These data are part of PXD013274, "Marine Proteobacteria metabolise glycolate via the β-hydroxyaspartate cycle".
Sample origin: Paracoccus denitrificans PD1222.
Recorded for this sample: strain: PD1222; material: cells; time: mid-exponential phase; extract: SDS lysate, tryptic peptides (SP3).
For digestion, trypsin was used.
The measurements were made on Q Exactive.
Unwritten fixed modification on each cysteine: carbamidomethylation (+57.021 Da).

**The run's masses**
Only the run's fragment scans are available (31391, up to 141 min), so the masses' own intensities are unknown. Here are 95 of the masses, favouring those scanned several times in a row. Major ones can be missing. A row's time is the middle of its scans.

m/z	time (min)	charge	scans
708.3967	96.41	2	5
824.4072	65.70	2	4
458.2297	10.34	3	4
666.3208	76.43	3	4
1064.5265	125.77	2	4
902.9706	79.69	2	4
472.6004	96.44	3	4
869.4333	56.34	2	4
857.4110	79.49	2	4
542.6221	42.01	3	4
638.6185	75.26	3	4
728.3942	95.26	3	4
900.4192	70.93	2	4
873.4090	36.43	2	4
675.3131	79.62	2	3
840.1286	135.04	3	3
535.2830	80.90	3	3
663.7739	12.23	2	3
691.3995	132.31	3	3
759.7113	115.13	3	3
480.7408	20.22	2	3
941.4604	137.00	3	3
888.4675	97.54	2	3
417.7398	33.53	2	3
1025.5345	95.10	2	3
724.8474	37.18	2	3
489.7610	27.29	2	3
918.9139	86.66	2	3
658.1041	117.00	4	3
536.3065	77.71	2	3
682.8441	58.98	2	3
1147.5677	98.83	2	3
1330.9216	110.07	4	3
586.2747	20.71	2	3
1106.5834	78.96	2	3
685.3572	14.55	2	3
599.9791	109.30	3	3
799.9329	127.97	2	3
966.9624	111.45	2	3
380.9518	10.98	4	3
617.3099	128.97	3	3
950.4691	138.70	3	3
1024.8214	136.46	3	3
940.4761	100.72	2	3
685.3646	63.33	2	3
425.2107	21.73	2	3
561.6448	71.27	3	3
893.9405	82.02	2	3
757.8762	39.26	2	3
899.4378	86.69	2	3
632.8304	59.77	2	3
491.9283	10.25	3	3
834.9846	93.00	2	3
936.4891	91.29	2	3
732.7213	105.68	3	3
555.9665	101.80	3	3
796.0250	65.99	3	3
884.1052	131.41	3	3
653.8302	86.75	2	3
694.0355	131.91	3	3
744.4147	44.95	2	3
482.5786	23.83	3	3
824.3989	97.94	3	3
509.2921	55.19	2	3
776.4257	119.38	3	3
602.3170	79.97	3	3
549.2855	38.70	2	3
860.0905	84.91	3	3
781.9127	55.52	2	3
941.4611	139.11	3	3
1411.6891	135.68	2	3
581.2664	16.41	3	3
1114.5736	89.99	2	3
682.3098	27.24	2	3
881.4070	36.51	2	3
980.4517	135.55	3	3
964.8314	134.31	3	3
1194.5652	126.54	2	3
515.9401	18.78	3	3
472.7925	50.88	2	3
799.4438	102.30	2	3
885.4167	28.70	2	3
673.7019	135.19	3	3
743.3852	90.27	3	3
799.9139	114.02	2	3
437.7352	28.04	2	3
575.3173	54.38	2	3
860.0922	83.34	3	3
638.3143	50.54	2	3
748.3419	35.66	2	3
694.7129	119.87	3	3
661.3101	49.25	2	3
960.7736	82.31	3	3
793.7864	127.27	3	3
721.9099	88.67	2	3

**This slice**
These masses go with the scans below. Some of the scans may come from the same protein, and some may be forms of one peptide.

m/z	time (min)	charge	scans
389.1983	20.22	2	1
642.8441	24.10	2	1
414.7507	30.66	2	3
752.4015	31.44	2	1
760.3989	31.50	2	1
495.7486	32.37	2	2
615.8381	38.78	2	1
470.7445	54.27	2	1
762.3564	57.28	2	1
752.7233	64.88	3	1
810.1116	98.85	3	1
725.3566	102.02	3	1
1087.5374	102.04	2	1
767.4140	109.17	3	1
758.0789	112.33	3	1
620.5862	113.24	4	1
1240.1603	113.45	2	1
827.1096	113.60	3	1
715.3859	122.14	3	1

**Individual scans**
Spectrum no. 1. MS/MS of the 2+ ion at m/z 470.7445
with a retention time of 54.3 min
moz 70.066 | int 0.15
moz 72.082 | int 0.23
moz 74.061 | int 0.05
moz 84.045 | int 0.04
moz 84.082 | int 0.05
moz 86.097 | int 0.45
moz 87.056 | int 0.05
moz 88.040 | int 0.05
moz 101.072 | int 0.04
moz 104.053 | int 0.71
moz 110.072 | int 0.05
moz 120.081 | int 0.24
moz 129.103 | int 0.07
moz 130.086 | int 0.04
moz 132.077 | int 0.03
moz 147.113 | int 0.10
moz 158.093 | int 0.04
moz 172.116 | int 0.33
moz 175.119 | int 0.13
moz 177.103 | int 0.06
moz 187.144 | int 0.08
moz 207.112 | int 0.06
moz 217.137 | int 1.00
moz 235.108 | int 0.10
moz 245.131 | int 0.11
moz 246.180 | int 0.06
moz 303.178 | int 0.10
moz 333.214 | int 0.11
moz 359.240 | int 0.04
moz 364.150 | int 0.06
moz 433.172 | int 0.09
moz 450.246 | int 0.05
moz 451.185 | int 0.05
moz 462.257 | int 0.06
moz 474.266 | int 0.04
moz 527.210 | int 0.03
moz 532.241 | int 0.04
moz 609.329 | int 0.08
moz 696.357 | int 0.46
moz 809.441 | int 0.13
Best candidate: MLSFESVK, probability 99%
Ions assigned:
  217.137 a2+
  104.053 immonium M
  696.357 y6+
  86.097 immonium L/I
  120.081 immonium F
  72.082 immonium V
  809.441 y7+
  333.214 y3+
  245.131 b2+
  235.108 int(SF)
  147.113 y1+
  609.329 y5+
  129.103 y1-H2O+
  364.150 int(SFE)
  207.112 int(SF-CO)
  462.257 y4+
  246.180 y2+
  451.185 int(SFES)
  84.082 immonium K-NH3
  130.086 y1-NH3+
  84.045 immonium E-H2O

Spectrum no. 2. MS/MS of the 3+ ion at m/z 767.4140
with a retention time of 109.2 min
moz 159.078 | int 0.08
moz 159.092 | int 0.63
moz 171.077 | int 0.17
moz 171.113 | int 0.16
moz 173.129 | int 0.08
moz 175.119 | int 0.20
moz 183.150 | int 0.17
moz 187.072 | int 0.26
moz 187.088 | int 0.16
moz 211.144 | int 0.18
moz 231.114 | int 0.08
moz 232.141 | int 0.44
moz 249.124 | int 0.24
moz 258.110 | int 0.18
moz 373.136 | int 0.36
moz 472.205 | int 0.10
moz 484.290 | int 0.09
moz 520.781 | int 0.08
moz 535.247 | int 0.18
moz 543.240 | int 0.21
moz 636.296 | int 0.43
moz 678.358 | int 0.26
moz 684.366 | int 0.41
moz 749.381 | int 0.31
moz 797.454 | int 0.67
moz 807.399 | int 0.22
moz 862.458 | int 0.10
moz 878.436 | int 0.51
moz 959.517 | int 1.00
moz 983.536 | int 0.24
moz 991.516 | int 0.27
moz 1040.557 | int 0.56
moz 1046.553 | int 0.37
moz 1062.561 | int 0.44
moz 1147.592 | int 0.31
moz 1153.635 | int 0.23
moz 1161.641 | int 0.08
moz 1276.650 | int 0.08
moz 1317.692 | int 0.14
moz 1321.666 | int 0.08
Best candidate: RVLDAEIWGLTSPLLTTSDGR, probability 99%
Ions assigned:
  959.517 y9+
  797.454 b7+
  159.092 immonium W
  1040.557 b9+
  232.141 y2+
  636.296 y6+
  684.366 b6+
  1046.553 y10+
  749.381 y7+
  1147.592 y11+
  187.072 int(DA)
  983.536 b8+
  1153.635 b10+
  175.119 y1+
  535.247 y5+
  211.144 int(PL)
  183.150 int(PL-CO)
  171.113 int(GL)
  1317.692 y13+
  862.458 y8+
  484.290 b4+
  520.781 b9++
  159.078 int(DA-CO)

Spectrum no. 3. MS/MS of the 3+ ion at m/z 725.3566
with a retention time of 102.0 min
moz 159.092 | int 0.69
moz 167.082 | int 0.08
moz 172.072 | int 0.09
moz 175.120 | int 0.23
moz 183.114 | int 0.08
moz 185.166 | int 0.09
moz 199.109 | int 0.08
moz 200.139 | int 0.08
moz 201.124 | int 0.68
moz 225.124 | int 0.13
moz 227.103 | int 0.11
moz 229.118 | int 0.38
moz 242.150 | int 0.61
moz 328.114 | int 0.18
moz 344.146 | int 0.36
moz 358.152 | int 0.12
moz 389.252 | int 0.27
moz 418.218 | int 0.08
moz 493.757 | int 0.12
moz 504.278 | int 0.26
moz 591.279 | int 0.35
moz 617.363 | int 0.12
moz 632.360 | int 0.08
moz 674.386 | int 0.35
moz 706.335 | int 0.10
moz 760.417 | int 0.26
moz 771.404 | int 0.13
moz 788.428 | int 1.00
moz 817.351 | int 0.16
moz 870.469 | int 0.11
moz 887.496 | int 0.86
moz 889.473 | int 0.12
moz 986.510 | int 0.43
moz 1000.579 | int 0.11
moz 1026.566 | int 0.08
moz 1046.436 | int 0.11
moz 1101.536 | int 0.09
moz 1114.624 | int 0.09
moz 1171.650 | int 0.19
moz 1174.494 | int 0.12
Best candidate: LQMGGSDQWGNIVNGIDLTR, probability 90%
Ions assigned:
  788.428 y7+
  887.496 y8+
  159.092 immonium W
  201.124 int(ID-CO)
  242.150 b2+
  229.118 int(ID)
  674.386 y6+
  389.252 y3+
  504.278 y4+
  175.120 y1+
  1171.650 y11+
  817.351 b8+
  225.124 b2-NH3+
  771.404 y7-NH3+
  1174.494 b11+
  617.363 y5+
  358.152 int(WGN)
  1000.579 y9+
  870.469 y8-NH3+
  172.072 int(GN)
  1114.624 y10+

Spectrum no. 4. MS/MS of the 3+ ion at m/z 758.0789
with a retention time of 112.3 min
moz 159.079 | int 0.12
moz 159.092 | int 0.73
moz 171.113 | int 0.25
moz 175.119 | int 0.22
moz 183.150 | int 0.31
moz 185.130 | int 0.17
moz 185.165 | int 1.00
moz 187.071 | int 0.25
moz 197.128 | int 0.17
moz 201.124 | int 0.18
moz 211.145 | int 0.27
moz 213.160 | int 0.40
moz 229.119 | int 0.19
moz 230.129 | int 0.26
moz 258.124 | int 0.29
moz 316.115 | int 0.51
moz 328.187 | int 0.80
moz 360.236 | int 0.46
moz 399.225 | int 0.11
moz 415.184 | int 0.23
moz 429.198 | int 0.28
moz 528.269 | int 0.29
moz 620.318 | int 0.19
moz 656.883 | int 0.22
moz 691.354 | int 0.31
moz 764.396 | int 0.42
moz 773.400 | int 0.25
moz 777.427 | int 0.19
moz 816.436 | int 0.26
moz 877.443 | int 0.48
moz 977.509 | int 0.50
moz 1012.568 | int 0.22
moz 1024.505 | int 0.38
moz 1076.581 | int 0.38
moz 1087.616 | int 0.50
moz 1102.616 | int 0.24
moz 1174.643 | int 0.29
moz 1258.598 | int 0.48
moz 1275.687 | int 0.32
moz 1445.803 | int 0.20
Best candidate: VLDAEIWGLTSPLLTTSDGRK, probability 99%
Ions assigned:
  185.165 a2+
  328.187 b3+
  159.092 immonium W
  316.115 int(DAE)
  1087.616 y10+
  360.236 y3+
  764.396 y7+
  213.160 b2+
  1275.687 y12+
  183.150 int(PL-CO)
  528.269 b5+
  1174.643 y11+
  429.198 int(LDAE)
  211.145 int(PL)
  816.436 y15++
  187.071 int(DA)
  171.113 int(GL)
  1445.803 y14+
  229.119 int(LD)
  201.124 int(LD-CO)
  399.225 b4+
Further peaks fit a co-eluting peptide: WASFFWAQSMVR, 2+, precursor 758.36. Ions: y1+ 175.119, b2+ 258.124, y5+ 620.318, y6+ 691.354, y7+ 877.443, y8+ 1024.505

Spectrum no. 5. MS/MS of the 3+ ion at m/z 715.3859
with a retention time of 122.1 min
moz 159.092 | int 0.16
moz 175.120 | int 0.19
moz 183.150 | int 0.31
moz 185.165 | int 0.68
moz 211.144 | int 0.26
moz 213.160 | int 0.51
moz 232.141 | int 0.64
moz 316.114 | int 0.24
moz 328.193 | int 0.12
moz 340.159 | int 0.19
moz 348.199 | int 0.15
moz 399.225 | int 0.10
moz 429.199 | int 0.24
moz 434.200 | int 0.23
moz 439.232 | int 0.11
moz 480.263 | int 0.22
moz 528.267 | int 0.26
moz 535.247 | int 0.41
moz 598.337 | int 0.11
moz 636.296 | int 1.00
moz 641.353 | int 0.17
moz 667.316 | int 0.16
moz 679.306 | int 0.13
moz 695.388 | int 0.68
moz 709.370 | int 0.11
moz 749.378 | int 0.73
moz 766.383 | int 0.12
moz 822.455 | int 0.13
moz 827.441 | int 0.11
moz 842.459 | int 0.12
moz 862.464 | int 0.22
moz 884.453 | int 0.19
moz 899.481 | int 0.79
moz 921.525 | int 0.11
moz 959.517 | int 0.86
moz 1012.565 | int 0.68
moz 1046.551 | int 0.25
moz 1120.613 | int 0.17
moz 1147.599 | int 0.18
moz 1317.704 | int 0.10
Relative to scan 4, this peptide measures about 128.08 Da lighter. Recurring here: scan 4's b2+, b4+ and b5+. Shifted by that mass: scan 4's y10+ to 959.517 (y9+ here), y11+ to 1046.551 (y10+ here), y12+ to 1147.599 (y11+ here), y14+ to 1317.704 (y13+ here).
Best candidate: VLDAEIWGLTSPLLTTSDGR, probability 90%
Ions assigned:
  636.296 y6+
  959.517 y9+
  749.378 y7+
  185.165 a2+
  232.141 y2+
  213.160 b2+
  535.247 y5+
  183.150 int(PL-CO)
  528.267 b5+
  211.144 int(PL)
  1046.551 y10+
  316.114 int(DAE)
  429.199 int(LDAE)
  434.200 y4+
  480.263 y9++
  862.464 y8+
  884.453 b8+
  175.120 y1+
  1147.599 y11+
  641.353 b6+
  159.092 immonium W
  709.370 precursor-H2O+++
  1317.704 y13+
  399.225 b4+

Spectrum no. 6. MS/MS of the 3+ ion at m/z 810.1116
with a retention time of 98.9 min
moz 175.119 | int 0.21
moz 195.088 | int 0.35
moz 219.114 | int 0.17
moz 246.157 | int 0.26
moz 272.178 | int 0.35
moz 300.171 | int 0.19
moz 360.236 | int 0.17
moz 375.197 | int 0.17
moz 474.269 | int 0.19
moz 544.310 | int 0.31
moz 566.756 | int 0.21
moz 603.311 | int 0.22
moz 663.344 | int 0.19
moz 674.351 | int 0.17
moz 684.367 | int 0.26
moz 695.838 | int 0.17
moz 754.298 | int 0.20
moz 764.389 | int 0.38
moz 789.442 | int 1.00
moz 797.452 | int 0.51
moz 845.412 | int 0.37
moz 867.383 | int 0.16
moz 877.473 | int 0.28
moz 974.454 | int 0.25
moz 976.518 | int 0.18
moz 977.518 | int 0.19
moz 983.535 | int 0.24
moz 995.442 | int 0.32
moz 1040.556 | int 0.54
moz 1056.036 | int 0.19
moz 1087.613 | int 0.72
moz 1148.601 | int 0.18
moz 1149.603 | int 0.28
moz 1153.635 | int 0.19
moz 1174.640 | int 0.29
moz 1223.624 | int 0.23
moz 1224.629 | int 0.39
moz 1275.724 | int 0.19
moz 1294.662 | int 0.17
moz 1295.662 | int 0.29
Compared with scan 2, the neutral mass is about 128.09 Da heavier. Recurring here: scan 2's b6+, b7+, b8+, b9+ and b10+. Moved by the same mass: scan 2's y2+ to 360.236 (y3+ here), y5+ to 663.344 (y6+ here), y6+ to 764.389 (y7+ here), y7+ to 877.473 (y8+ here), y9+ to 1087.613 (y10+ here).
Best candidate: RVLDAEIWGLTSPLLTTSDGRK, probability 99%
Ions assigned:
  1087.613 y10+
  1040.556 b9+
  797.452 b7+
  764.389 y7+
  544.310 y10++
  1174.640 y11+
  877.473 y8+
  684.367 b6+
  983.535 b8+
  1153.635 b10+
  663.344 y6+
  360.236 y3+
Further peaks fit a co-eluting peptide: WIVEVVDGLAANGEEGNAEVEAR, 3+, precursor 809.73. Ions: y1+ 175.119, y2+ 246.157, b2+ 300.171, y3+ 375.197, y4+ 474.269, y5+ 603.311, y6+ 674.351, y8+ 845.412, y9+ 974.454

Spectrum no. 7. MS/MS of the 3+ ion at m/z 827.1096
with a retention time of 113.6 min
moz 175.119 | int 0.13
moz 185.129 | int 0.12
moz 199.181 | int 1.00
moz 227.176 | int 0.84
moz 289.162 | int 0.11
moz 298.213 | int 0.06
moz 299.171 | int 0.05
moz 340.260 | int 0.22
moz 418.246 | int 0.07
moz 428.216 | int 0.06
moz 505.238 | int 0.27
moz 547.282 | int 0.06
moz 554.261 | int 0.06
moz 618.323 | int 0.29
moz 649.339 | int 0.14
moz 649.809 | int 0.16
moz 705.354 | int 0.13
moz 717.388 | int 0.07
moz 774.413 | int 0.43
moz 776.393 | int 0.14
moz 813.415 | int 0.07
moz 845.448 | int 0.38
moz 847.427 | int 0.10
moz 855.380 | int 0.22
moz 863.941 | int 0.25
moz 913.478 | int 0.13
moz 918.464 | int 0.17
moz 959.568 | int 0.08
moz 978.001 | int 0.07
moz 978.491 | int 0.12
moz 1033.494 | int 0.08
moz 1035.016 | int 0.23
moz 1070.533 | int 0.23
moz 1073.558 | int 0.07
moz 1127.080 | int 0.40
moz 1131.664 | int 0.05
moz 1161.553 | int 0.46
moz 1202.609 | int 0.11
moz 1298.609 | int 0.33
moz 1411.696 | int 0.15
Best candidate: IILANEVTTLLHGADAAASAEATAR, probability 99%
Ions assigned:
  199.181 a2+
  227.176 b2+
  1161.553 y13+
  1127.080 y23++
  1298.609 y14+
  618.323 y6+
  863.941 y18++
  1070.533 y22++
  1035.016 y21++
  340.260 b3+
  918.464 y10+
  649.809 y14++
  1411.696 y15+
  776.393 y8+
  913.478 y19++
  705.354 y7+
  175.119 y1+
  185.129 int(LA)
  847.427 y9+
  1033.494 y11+
  813.415 y17++
  978.001 y20++
  418.246 y4+
  547.282 y5+
  428.216 int(LANE)
  298.213 int(ILA)
  299.171 int(LAN)

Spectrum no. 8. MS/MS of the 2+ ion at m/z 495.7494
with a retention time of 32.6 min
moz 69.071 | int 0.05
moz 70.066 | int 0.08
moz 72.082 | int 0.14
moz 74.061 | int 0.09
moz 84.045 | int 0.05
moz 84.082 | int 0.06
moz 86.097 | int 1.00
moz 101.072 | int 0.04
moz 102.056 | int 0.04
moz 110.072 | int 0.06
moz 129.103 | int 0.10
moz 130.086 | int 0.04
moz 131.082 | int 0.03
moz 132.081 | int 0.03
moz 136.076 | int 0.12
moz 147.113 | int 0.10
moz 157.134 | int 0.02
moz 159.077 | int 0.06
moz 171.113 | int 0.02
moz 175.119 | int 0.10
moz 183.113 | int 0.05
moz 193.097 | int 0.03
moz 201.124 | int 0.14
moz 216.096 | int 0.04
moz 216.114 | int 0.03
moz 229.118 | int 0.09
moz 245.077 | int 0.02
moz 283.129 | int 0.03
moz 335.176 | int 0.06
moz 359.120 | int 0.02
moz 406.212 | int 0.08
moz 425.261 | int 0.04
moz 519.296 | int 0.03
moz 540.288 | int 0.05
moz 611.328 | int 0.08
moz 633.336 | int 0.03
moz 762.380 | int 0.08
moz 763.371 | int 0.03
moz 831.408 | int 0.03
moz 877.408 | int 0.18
Best candidate: IDENIAGMK, probability 99%
Ions assigned:
  86.097 immonium L/I
  877.408 y8+
  201.124 a2+
  147.113 y1+
  129.103 y1-H2O+
  229.118 b2+
  406.212 y4+
  762.380 y7+
  335.176 y3+
  84.082 immonium K-NH3
  84.045 immonium E-H2O
  130.086 y1-NH3+
  102.056 immonium E
  633.336 y6+
  519.296 y5+
  359.120 int(DEN)
  245.077 int(DE)

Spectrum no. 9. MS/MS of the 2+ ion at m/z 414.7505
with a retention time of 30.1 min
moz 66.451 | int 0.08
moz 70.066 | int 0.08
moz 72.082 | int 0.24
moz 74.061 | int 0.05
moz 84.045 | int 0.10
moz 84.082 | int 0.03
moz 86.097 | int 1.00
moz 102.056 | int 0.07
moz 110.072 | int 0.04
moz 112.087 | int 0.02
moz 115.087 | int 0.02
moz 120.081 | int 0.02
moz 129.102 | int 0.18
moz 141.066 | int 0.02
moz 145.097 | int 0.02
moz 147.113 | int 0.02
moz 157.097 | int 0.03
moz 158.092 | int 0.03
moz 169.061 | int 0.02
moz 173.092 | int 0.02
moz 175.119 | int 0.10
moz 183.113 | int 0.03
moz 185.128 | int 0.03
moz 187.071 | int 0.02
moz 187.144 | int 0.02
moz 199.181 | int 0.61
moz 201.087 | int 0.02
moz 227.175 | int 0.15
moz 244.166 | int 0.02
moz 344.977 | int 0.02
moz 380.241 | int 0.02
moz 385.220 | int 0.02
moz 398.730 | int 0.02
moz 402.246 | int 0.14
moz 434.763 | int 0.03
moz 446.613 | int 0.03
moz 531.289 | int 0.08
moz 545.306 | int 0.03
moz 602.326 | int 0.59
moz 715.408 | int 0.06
Best candidate: LIAEGGLR, probability 99%
Ions assigned:
  86.097 immonium L/I
  199.181 a2+
  602.326 y6+
  227.175 b2+
  402.246 y4+
  175.119 y1+
  84.045 immonium E-H2O
  531.289 y5+
  102.056 immonium E
  715.408 y7+
  158.092 y1-NH3+
  185.128 int(IA)
  173.092 int(AE-CO)
  169.061 int(EG-H2O)
  385.220 y4-NH3+
  201.087 int(AE)
  112.087 immonium R-NH3
  187.071 int(EG)

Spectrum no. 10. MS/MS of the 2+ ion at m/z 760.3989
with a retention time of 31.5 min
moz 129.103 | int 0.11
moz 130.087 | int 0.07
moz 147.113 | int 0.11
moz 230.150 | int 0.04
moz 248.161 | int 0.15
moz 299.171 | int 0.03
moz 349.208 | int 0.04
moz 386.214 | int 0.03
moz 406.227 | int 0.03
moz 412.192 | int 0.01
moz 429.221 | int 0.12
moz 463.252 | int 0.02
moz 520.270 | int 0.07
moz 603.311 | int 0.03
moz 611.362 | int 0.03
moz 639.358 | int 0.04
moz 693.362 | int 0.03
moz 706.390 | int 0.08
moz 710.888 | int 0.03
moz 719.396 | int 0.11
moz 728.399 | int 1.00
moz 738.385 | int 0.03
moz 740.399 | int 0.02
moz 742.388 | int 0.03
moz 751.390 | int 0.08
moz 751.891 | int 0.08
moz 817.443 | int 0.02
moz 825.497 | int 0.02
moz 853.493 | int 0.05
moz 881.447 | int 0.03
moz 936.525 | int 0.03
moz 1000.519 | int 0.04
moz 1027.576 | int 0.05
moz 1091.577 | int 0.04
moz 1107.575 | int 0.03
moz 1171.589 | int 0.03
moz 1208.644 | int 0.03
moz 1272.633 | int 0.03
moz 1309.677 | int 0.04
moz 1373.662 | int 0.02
Best candidate: TGNRPITLM[+15.9949]GGGTTK, probability 99%
Ions assigned:
  728.399 precursor-CH4SO++
  248.161 y2+
  429.221 b4+
  147.113 y1+
  129.103 y1-H2O+
  751.891 precursor-NH3++
  751.390 precursor-H2O++
  520.270 y6+
  130.087 y1-NH3+
  853.493 b8+
  1027.576 y11-CH4SO+
  230.150 y2-H2O+
  349.208 y3+
  1091.577 y11+
  1000.519 b9+
  639.358 b6+
  603.311 y7-CH4SO+
  1272.633 b13+
  1171.589 b12+
  881.447 y9+
  611.362 a6+
  936.525 b9-CH4SO+
  406.227 y4+
  1208.644 b13-CH4SO+
  825.497 a8+
  740.399 b7+
  1373.662 b14+
  817.443 y9-CH4SO+
  463.252 y5+
  412.192 b4-NH3+

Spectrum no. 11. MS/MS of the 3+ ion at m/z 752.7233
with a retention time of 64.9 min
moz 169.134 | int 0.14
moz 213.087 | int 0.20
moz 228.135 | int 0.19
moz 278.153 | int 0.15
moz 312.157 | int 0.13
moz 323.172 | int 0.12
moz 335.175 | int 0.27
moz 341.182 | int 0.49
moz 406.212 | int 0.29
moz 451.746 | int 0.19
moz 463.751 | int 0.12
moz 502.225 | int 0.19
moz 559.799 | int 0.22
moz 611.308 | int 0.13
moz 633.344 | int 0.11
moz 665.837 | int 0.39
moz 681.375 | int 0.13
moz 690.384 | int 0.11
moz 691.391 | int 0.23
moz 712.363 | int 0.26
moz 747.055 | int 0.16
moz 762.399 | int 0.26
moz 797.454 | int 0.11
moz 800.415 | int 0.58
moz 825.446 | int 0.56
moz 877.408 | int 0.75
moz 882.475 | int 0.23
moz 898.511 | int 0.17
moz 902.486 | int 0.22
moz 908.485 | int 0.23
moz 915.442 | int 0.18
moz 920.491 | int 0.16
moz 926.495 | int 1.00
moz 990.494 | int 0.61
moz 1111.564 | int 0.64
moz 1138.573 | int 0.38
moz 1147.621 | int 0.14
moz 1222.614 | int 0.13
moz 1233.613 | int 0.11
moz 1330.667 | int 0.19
Relative to scan 8, the neutral mass is about 1265.66 Da heavier. Recurring here: scan 8's y3+, y4+, y6+ and y8+.
Best candidate: SEERPLLTPDKIDENIAGMK, probability 99%
Ions assigned:
  926.495 b8+
  877.408 y8+
  990.494 y9+
  825.446 b7+
  341.182 int(PDK)
  665.837 y12++
  1138.573 b10+
  406.212 y4+
  335.175 y3+
  712.363 b6+
  908.485 b8-H2O+
  559.799 y10++
  213.087 int(PD)
  1330.667 y12+
  502.225 b4+
  228.135 int(NI)
  747.055 precursor-NH3+++
  278.153 y2+
  681.375 b12-H2O++
  463.751 b8++
  633.344 y6+
  797.454 a7+
  690.384 b12++
  1233.613 y11+
Further peaks fit a co-eluting peptide: AAHAGIGLAGTVQPVDPDLAQEK, 3+, precursor 753.40. Ions: b8+ 691.391, y7+ 800.415, y8+ 915.442, b11+ 920.491, y10+ 1111.564, b13+ 1147.621

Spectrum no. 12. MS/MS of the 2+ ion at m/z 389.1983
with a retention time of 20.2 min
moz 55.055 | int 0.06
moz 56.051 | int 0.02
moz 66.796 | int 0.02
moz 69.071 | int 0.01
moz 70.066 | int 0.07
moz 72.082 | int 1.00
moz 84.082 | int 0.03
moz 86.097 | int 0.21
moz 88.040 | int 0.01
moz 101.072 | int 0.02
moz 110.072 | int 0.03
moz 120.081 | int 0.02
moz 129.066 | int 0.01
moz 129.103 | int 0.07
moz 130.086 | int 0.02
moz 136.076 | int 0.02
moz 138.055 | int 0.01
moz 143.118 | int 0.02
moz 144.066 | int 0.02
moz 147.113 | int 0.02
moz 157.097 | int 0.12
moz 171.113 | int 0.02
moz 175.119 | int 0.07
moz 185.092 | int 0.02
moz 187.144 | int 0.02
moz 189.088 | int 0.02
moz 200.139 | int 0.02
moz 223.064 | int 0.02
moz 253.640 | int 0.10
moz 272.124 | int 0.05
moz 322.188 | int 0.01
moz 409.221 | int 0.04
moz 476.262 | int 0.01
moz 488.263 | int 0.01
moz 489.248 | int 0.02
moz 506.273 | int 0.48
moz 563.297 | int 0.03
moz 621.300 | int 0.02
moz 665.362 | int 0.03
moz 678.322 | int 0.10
Best candidate: VGDPSFR, probability 99%
Ions assigned:
  72.082 immonium V
  506.273 y4+
  157.097 b2+
  678.322 y6+
  253.640 y4++
  129.103 a2+
  70.066 immonium P
  175.119 y1+
  272.124 b3+
  409.221 y3+
  621.300 y5+
  489.248 y4-NH3+
  120.081 immonium F
  185.092 int(PS)
  322.188 y2+
  88.040 immonium D
  488.263 y4-H2O+

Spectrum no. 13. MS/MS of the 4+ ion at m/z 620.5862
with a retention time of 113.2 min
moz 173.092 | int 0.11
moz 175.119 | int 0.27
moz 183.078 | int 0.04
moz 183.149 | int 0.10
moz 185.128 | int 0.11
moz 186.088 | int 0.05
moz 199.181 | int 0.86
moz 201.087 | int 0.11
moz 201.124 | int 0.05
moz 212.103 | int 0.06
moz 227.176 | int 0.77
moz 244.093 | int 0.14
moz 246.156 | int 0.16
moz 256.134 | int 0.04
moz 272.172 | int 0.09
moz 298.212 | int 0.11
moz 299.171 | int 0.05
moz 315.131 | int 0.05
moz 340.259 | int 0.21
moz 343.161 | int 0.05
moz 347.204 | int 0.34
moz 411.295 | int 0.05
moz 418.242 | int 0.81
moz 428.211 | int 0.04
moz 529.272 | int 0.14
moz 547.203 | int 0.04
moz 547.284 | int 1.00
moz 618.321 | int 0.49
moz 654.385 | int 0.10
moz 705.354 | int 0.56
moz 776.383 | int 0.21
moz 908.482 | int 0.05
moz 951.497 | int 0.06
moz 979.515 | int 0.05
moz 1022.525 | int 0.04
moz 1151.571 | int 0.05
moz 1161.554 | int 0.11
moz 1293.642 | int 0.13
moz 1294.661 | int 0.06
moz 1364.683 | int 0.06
Same neutral mass as scan 7, in a different charge state and at about the same time. The peaks in common include that scan's b2+, b3+, y1+, y4+, y5+, y6+, y7+ and y13+.
Best candidate: IILANEVTTLLHGADAAASAEATAR, probability 99%
Ions assigned:
  547.284 y5+
  199.181 a2+
  418.242 y4+
  227.176 b2+
  705.354 y7+
  618.321 y6+
  347.204 y3+
  175.119 y1+
  340.259 b3+
  246.156 y2+
  529.272 y5-H2O+
  244.093 int(NE)
  201.087 int(AE)
  185.128 int(LA)
  298.212 int(ILA)
  173.092 int(AT)
  1161.554 y13+
  654.385 b6+
  411.295 b4+
  201.124 int(VT)
  315.131 int(ANE)
  343.161 int(NEV)
  186.088 int(AN)
  299.171 int(LAN)
  183.078 int(AE-H2O)

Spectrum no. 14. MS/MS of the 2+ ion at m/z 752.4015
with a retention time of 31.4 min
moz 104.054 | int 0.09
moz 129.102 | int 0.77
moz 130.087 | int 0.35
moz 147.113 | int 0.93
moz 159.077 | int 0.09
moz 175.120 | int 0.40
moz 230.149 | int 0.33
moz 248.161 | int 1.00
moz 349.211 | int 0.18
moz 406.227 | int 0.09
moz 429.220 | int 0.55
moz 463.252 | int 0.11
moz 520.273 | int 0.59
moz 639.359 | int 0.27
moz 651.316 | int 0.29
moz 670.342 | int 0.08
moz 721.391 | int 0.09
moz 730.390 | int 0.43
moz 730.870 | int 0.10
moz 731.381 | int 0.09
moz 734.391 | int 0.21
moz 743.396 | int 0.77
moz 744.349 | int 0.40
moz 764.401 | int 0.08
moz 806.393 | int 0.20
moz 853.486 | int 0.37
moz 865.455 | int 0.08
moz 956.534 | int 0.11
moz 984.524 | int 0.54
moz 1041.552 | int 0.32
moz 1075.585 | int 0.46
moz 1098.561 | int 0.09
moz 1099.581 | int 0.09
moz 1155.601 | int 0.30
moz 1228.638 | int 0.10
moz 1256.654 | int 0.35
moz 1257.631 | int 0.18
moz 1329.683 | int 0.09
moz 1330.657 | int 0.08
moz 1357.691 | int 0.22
Relative to scan 10, the neutral mass is about 15.99 Da lighter. The peaks in common include scan 10's b6+, b8+, y1+, y2+, y3+, y4+, y5+ and y6+. Shifted by that mass: that scan's b9+ to 984.524, b12+ to 1155.601, b13+ to 1256.654, b14+ to 1357.691, y9+ to 865.455.
Best candidate: TGNRPITLMGGGTTK, probability 99%
Ions assigned:
  248.161 y2+
  147.113 y1+
  129.102 y1-H2O+
  743.396 precursor-H2O++
  520.273 y6+
  429.220 b4+
  984.524 b9+
  1075.585 y11+
  853.486 b8+
  130.087 y1-NH3+
  1256.654 b13+
  230.149 y2-H2O+
  1041.552 b10+
  1155.601 b12+
  651.316 y7+
  639.359 b6+
  1357.691 b14+
  349.211 y3+
  463.252 y5+
  956.534 a9+
  159.077 b2+
  104.054 immonium M
  1098.561 b11+
  406.227 y4+
  670.342 b14-H2O++
  764.401 y8+
  865.455 y9+

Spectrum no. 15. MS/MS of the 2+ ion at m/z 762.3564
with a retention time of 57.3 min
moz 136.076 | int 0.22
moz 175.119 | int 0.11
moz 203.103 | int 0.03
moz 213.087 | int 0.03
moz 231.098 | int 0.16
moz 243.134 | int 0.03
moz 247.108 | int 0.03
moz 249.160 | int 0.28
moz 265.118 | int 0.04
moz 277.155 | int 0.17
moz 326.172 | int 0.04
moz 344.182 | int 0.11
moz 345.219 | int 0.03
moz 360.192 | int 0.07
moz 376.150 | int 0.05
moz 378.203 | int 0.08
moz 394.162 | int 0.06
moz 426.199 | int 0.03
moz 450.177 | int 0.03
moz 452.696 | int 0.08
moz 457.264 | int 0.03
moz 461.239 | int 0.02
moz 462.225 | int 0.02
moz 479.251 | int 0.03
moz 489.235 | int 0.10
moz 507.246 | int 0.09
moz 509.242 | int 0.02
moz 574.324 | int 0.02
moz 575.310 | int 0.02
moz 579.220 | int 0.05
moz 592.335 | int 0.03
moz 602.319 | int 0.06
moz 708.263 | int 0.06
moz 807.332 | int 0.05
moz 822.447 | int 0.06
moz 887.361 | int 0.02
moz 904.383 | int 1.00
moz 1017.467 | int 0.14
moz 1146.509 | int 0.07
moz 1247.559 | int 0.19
Best candidate: LYTELPVEECDR, probability 99%
Ions assigned:
  904.383 y7+
  249.160 a2+
  136.076 immonium Y
  1247.559 y10+
  277.155 b2+
  231.098 int(TE)
  1017.467 y8+
  175.119 y1+
  344.182 int(TEL)
  489.235 b4-H2O+
  507.246 b4+
  452.696 y7++
  378.203 b3+
  1146.509 y9+
  360.192 b3-H2O+
  708.263 y5+
  394.162 int(YTE)
  602.319 b5-H2O+
  376.150 int(YTE-H2O)
  579.220 y4+
  807.332 y6+
  265.118 int(YT)
  326.172 int(PVE)
  450.177 y3+
  203.103 int(TE-CO)
  213.087 int(TE-H2O)
  247.108 int(YT-H2O)
  479.251 a4+
  243.134 int(EL)
  887.361 y7-NH3+
  509.242 y8++

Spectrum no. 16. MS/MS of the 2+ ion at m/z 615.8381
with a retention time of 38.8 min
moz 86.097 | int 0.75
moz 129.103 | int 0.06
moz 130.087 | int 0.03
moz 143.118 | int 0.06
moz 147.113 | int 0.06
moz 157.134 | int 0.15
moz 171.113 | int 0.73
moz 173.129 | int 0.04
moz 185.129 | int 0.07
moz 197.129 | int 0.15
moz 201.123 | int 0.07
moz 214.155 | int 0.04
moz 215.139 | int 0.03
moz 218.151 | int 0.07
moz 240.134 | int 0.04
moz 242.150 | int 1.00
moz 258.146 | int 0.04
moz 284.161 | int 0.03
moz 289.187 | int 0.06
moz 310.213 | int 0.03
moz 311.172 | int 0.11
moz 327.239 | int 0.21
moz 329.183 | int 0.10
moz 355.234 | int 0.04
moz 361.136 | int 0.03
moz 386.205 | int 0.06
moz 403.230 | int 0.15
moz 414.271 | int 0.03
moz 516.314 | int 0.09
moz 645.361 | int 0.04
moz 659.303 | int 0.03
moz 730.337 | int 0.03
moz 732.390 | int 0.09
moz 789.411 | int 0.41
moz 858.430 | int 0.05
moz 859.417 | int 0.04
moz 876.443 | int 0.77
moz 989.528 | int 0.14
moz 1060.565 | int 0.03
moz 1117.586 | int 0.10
Best candidate: LGALSGSEINAAK, probability 99%
Ions assigned:
  242.150 b3+
  876.443 y9+
  86.097 immonium L/I
  171.113 b2+
  789.411 y8+
  327.239 a4+
  403.230 y4+
  157.134 int(AL-CO)
  989.528 y10+
  1117.586 y12+
  329.183 int(GALS)
  516.314 y5+
  732.390 y7+
  218.151 y2+
  185.129 int(AL)
  201.123 y2-NH3+
  289.187 y3+
  147.113 y1+
  143.118 a2+
  386.205 y4-NH3+
  129.103 y1-H2O+
  858.430 y9-H2O+
  645.361 y6+
  214.155 a3+
  258.146 int(LSG)
  240.134 int(LSG-H2O)
  355.234 b4+
  859.417 y9-NH3+
  1060.565 y11+
  130.087 y1-NH3+
  361.136 int(SGSE)

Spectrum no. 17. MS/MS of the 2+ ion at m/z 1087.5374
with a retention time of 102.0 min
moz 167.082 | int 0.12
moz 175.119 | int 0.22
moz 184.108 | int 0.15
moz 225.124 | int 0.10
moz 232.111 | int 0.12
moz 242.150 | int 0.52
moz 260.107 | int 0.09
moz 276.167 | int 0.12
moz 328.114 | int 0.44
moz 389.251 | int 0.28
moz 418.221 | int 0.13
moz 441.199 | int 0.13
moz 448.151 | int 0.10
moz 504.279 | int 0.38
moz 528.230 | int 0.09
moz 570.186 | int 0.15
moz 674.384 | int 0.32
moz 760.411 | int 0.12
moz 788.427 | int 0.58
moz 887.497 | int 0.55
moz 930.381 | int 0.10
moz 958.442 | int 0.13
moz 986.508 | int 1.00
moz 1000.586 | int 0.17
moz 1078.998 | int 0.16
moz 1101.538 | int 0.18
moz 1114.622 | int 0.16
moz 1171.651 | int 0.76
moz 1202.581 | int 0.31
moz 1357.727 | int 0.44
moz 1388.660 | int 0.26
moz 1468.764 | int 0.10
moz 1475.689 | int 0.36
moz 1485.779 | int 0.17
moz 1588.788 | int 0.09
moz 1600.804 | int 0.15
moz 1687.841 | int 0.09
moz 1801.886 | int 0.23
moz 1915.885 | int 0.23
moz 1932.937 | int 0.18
Same neutral mass as scan 3, at another charge and at about the same time. Recurring here: scan 3's y3+, y4+, y6+, y7+, y8+, y9+, y10+ and y11+.
Best candidate: LQMGGSDQWGNIVNGIDLTR, probability 99%
Ions assigned:
  1171.651 y11+
  788.427 y7+
  887.497 y8+
  242.150 b2+
  1357.727 y12+
  504.279 y4+
  674.384 y6+
  389.251 y3+
  1915.885 y18-NH3+
  1801.886 y17+
  175.119 y1+
  1932.937 y18+
  1000.586 y9+
  1485.779 y13+
  1114.622 y10+
  1600.804 y14+
  232.111 int(QM-CO)
  276.167 y2+
  1468.764 y13-NH3+
  225.124 b2-NH3+
  260.107 int(QM)
  1687.841 y15+

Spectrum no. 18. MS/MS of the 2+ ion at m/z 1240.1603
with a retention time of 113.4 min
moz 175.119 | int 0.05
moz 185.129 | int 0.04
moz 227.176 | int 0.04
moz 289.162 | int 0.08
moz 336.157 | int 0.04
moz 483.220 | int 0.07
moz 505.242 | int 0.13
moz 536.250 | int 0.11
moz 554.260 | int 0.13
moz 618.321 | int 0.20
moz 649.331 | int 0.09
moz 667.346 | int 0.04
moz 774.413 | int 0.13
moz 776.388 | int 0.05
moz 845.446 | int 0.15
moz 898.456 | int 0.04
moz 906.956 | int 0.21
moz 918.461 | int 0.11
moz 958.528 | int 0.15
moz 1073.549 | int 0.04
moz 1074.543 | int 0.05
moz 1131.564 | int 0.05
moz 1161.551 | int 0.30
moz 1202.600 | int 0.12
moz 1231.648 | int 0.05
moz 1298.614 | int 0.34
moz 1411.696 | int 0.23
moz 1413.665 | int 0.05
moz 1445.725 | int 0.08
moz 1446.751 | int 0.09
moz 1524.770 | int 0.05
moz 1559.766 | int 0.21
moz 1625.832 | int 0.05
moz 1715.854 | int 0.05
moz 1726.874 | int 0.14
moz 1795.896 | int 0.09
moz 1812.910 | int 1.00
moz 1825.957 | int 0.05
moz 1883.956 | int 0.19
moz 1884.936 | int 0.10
The same neutral mass as scan 7, at another charge and at about the same time. Recurring here: that scan's b2+, y1+, y6+, y8+, y10+, y13+, y14+ and y15+.
Best candidate: IILANEVTTLLHGADAAASAEATAR, probability 99%
Ions assigned:
  1298.614 y14+
  1161.551 y13+
  1411.696 y15+
  618.321 y6+
  1726.874 y18+
  918.461 y10+
  175.119 y1+
  1524.770 y16+
  1825.957 y19+
  776.388 y8+
  1231.648 precursor-NH3++
  1625.832 y17+
  227.176 b2+
Further peaks fit a co-eluting peptide: IAFTYAPGVNGSVEDIAGVLSENR, 2+, precursor 1240.12. Ions: b2+ 185.129, y2+ 289.162, b6+ 667.346, y7+ 774.413, y8+ 845.446, y9+ 958.528, y11+ 1202.600, y14+ 1445.725, y15+ 1559.766, y17+ 1715.854, y18+ 1812.910, y19+ 1883.956

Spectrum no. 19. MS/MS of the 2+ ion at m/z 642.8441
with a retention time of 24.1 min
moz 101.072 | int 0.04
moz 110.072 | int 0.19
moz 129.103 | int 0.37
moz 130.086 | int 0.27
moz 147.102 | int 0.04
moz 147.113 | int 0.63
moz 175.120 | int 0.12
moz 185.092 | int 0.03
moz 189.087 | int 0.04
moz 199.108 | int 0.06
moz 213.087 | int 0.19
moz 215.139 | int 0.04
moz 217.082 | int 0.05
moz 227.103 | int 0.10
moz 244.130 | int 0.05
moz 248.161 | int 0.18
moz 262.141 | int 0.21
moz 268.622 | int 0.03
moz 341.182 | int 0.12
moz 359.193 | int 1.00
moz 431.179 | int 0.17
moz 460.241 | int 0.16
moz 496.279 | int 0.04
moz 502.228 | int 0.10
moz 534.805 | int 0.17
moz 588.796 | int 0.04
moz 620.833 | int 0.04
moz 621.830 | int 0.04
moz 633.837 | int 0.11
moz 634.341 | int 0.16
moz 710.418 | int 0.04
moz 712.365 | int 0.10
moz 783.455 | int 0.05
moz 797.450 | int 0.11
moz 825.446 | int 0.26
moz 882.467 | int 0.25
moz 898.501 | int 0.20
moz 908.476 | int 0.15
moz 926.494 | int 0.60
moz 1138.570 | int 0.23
Compared with scan 11, the neutral mass is about 971.47 Da lighter. The peaks in common include that scan's b4+, b6+, b7+, b8+ and b10+. Moved by the same mass: scan 11's y11+ to 262.141 (y2+ here), y12+ to 359.193 (y3+ here).
Best candidate: SEERPLLTPDK, probability 99%
Ions assigned:
  359.193 y3+
  147.113 y1+
  926.494 b8+
  129.103 y1-H2O+
  130.086 y1-NH3+
  825.446 b7+
  1138.570 b10+
  262.141 y2+
  898.501 a8+
  213.087 int(PD)
  534.805 y9++
  634.341 precursor-H2O++ isotope
  460.241 y4+
  908.476 b8-H2O+
  341.182 y3-H2O+
  633.837 precursor-H2O++
  797.450 a7+
  712.365 b6+
  502.228 b4+
  199.108 int(TP)
  244.130 y2-H2O+
  783.455 y7+
  217.082 b2+
  189.087 a2+
  215.139 int(LT)
  185.092 int(PD-CO)

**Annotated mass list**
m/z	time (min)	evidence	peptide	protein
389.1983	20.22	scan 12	VGDPSFR	tyrS
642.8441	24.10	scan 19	SEERPLLTPDK	tyrS
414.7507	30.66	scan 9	LIAEGGLR	tyrS
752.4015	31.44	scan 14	TGNRPITLMGGGTTK	tyrS
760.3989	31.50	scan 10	TGNRPITLM[+15.9949]GGGTTK	tyrS
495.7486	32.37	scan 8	IDENIAGMK	tyrS
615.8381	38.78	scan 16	LGALSGSEINAAK	tyrS
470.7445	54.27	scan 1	MLSFESVK	tyrS
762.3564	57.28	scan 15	LYTELPVEECDR	tyrS
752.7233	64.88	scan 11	SEERPLLTPDKIDENIAGMK	tyrS
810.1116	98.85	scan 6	RVLDAEIWGLTSPLLTTSDGRK	tyrS
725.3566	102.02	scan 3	LQMGGSDQWGNIVNGIDLTR	tyrS
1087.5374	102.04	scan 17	LQMGGSDQWGNIVNGIDLTR	tyrS
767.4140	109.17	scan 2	RVLDAEIWGLTSPLLTTSDGR	tyrS
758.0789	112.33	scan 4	VLDAEIWGLTSPLLTTSDGRK	tyrS
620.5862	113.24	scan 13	IILANEVTTLLHGADAAASAEATAR	tyrS
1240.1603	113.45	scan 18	IILANEVTTLLHGADAAASAEATAR	tyrS
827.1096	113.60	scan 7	IILANEVTTLLHGADAAASAEATAR	tyrS
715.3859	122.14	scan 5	VLDAEIWGLTSPLLTTSDGR	tyrS

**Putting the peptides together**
- Scans 1, 2, 3, 4, 5, 6, 7, 8, 9, 10, 11, 12, 13, 14, 15, 16, 17, 18 and 19: 15 peptides of Tyrosine--tRNA ligase (tyrS, A1B3B3). These scans cover residues 67-108, 152-159, 194-235, 274-323 and 370-377 of its 414 residues.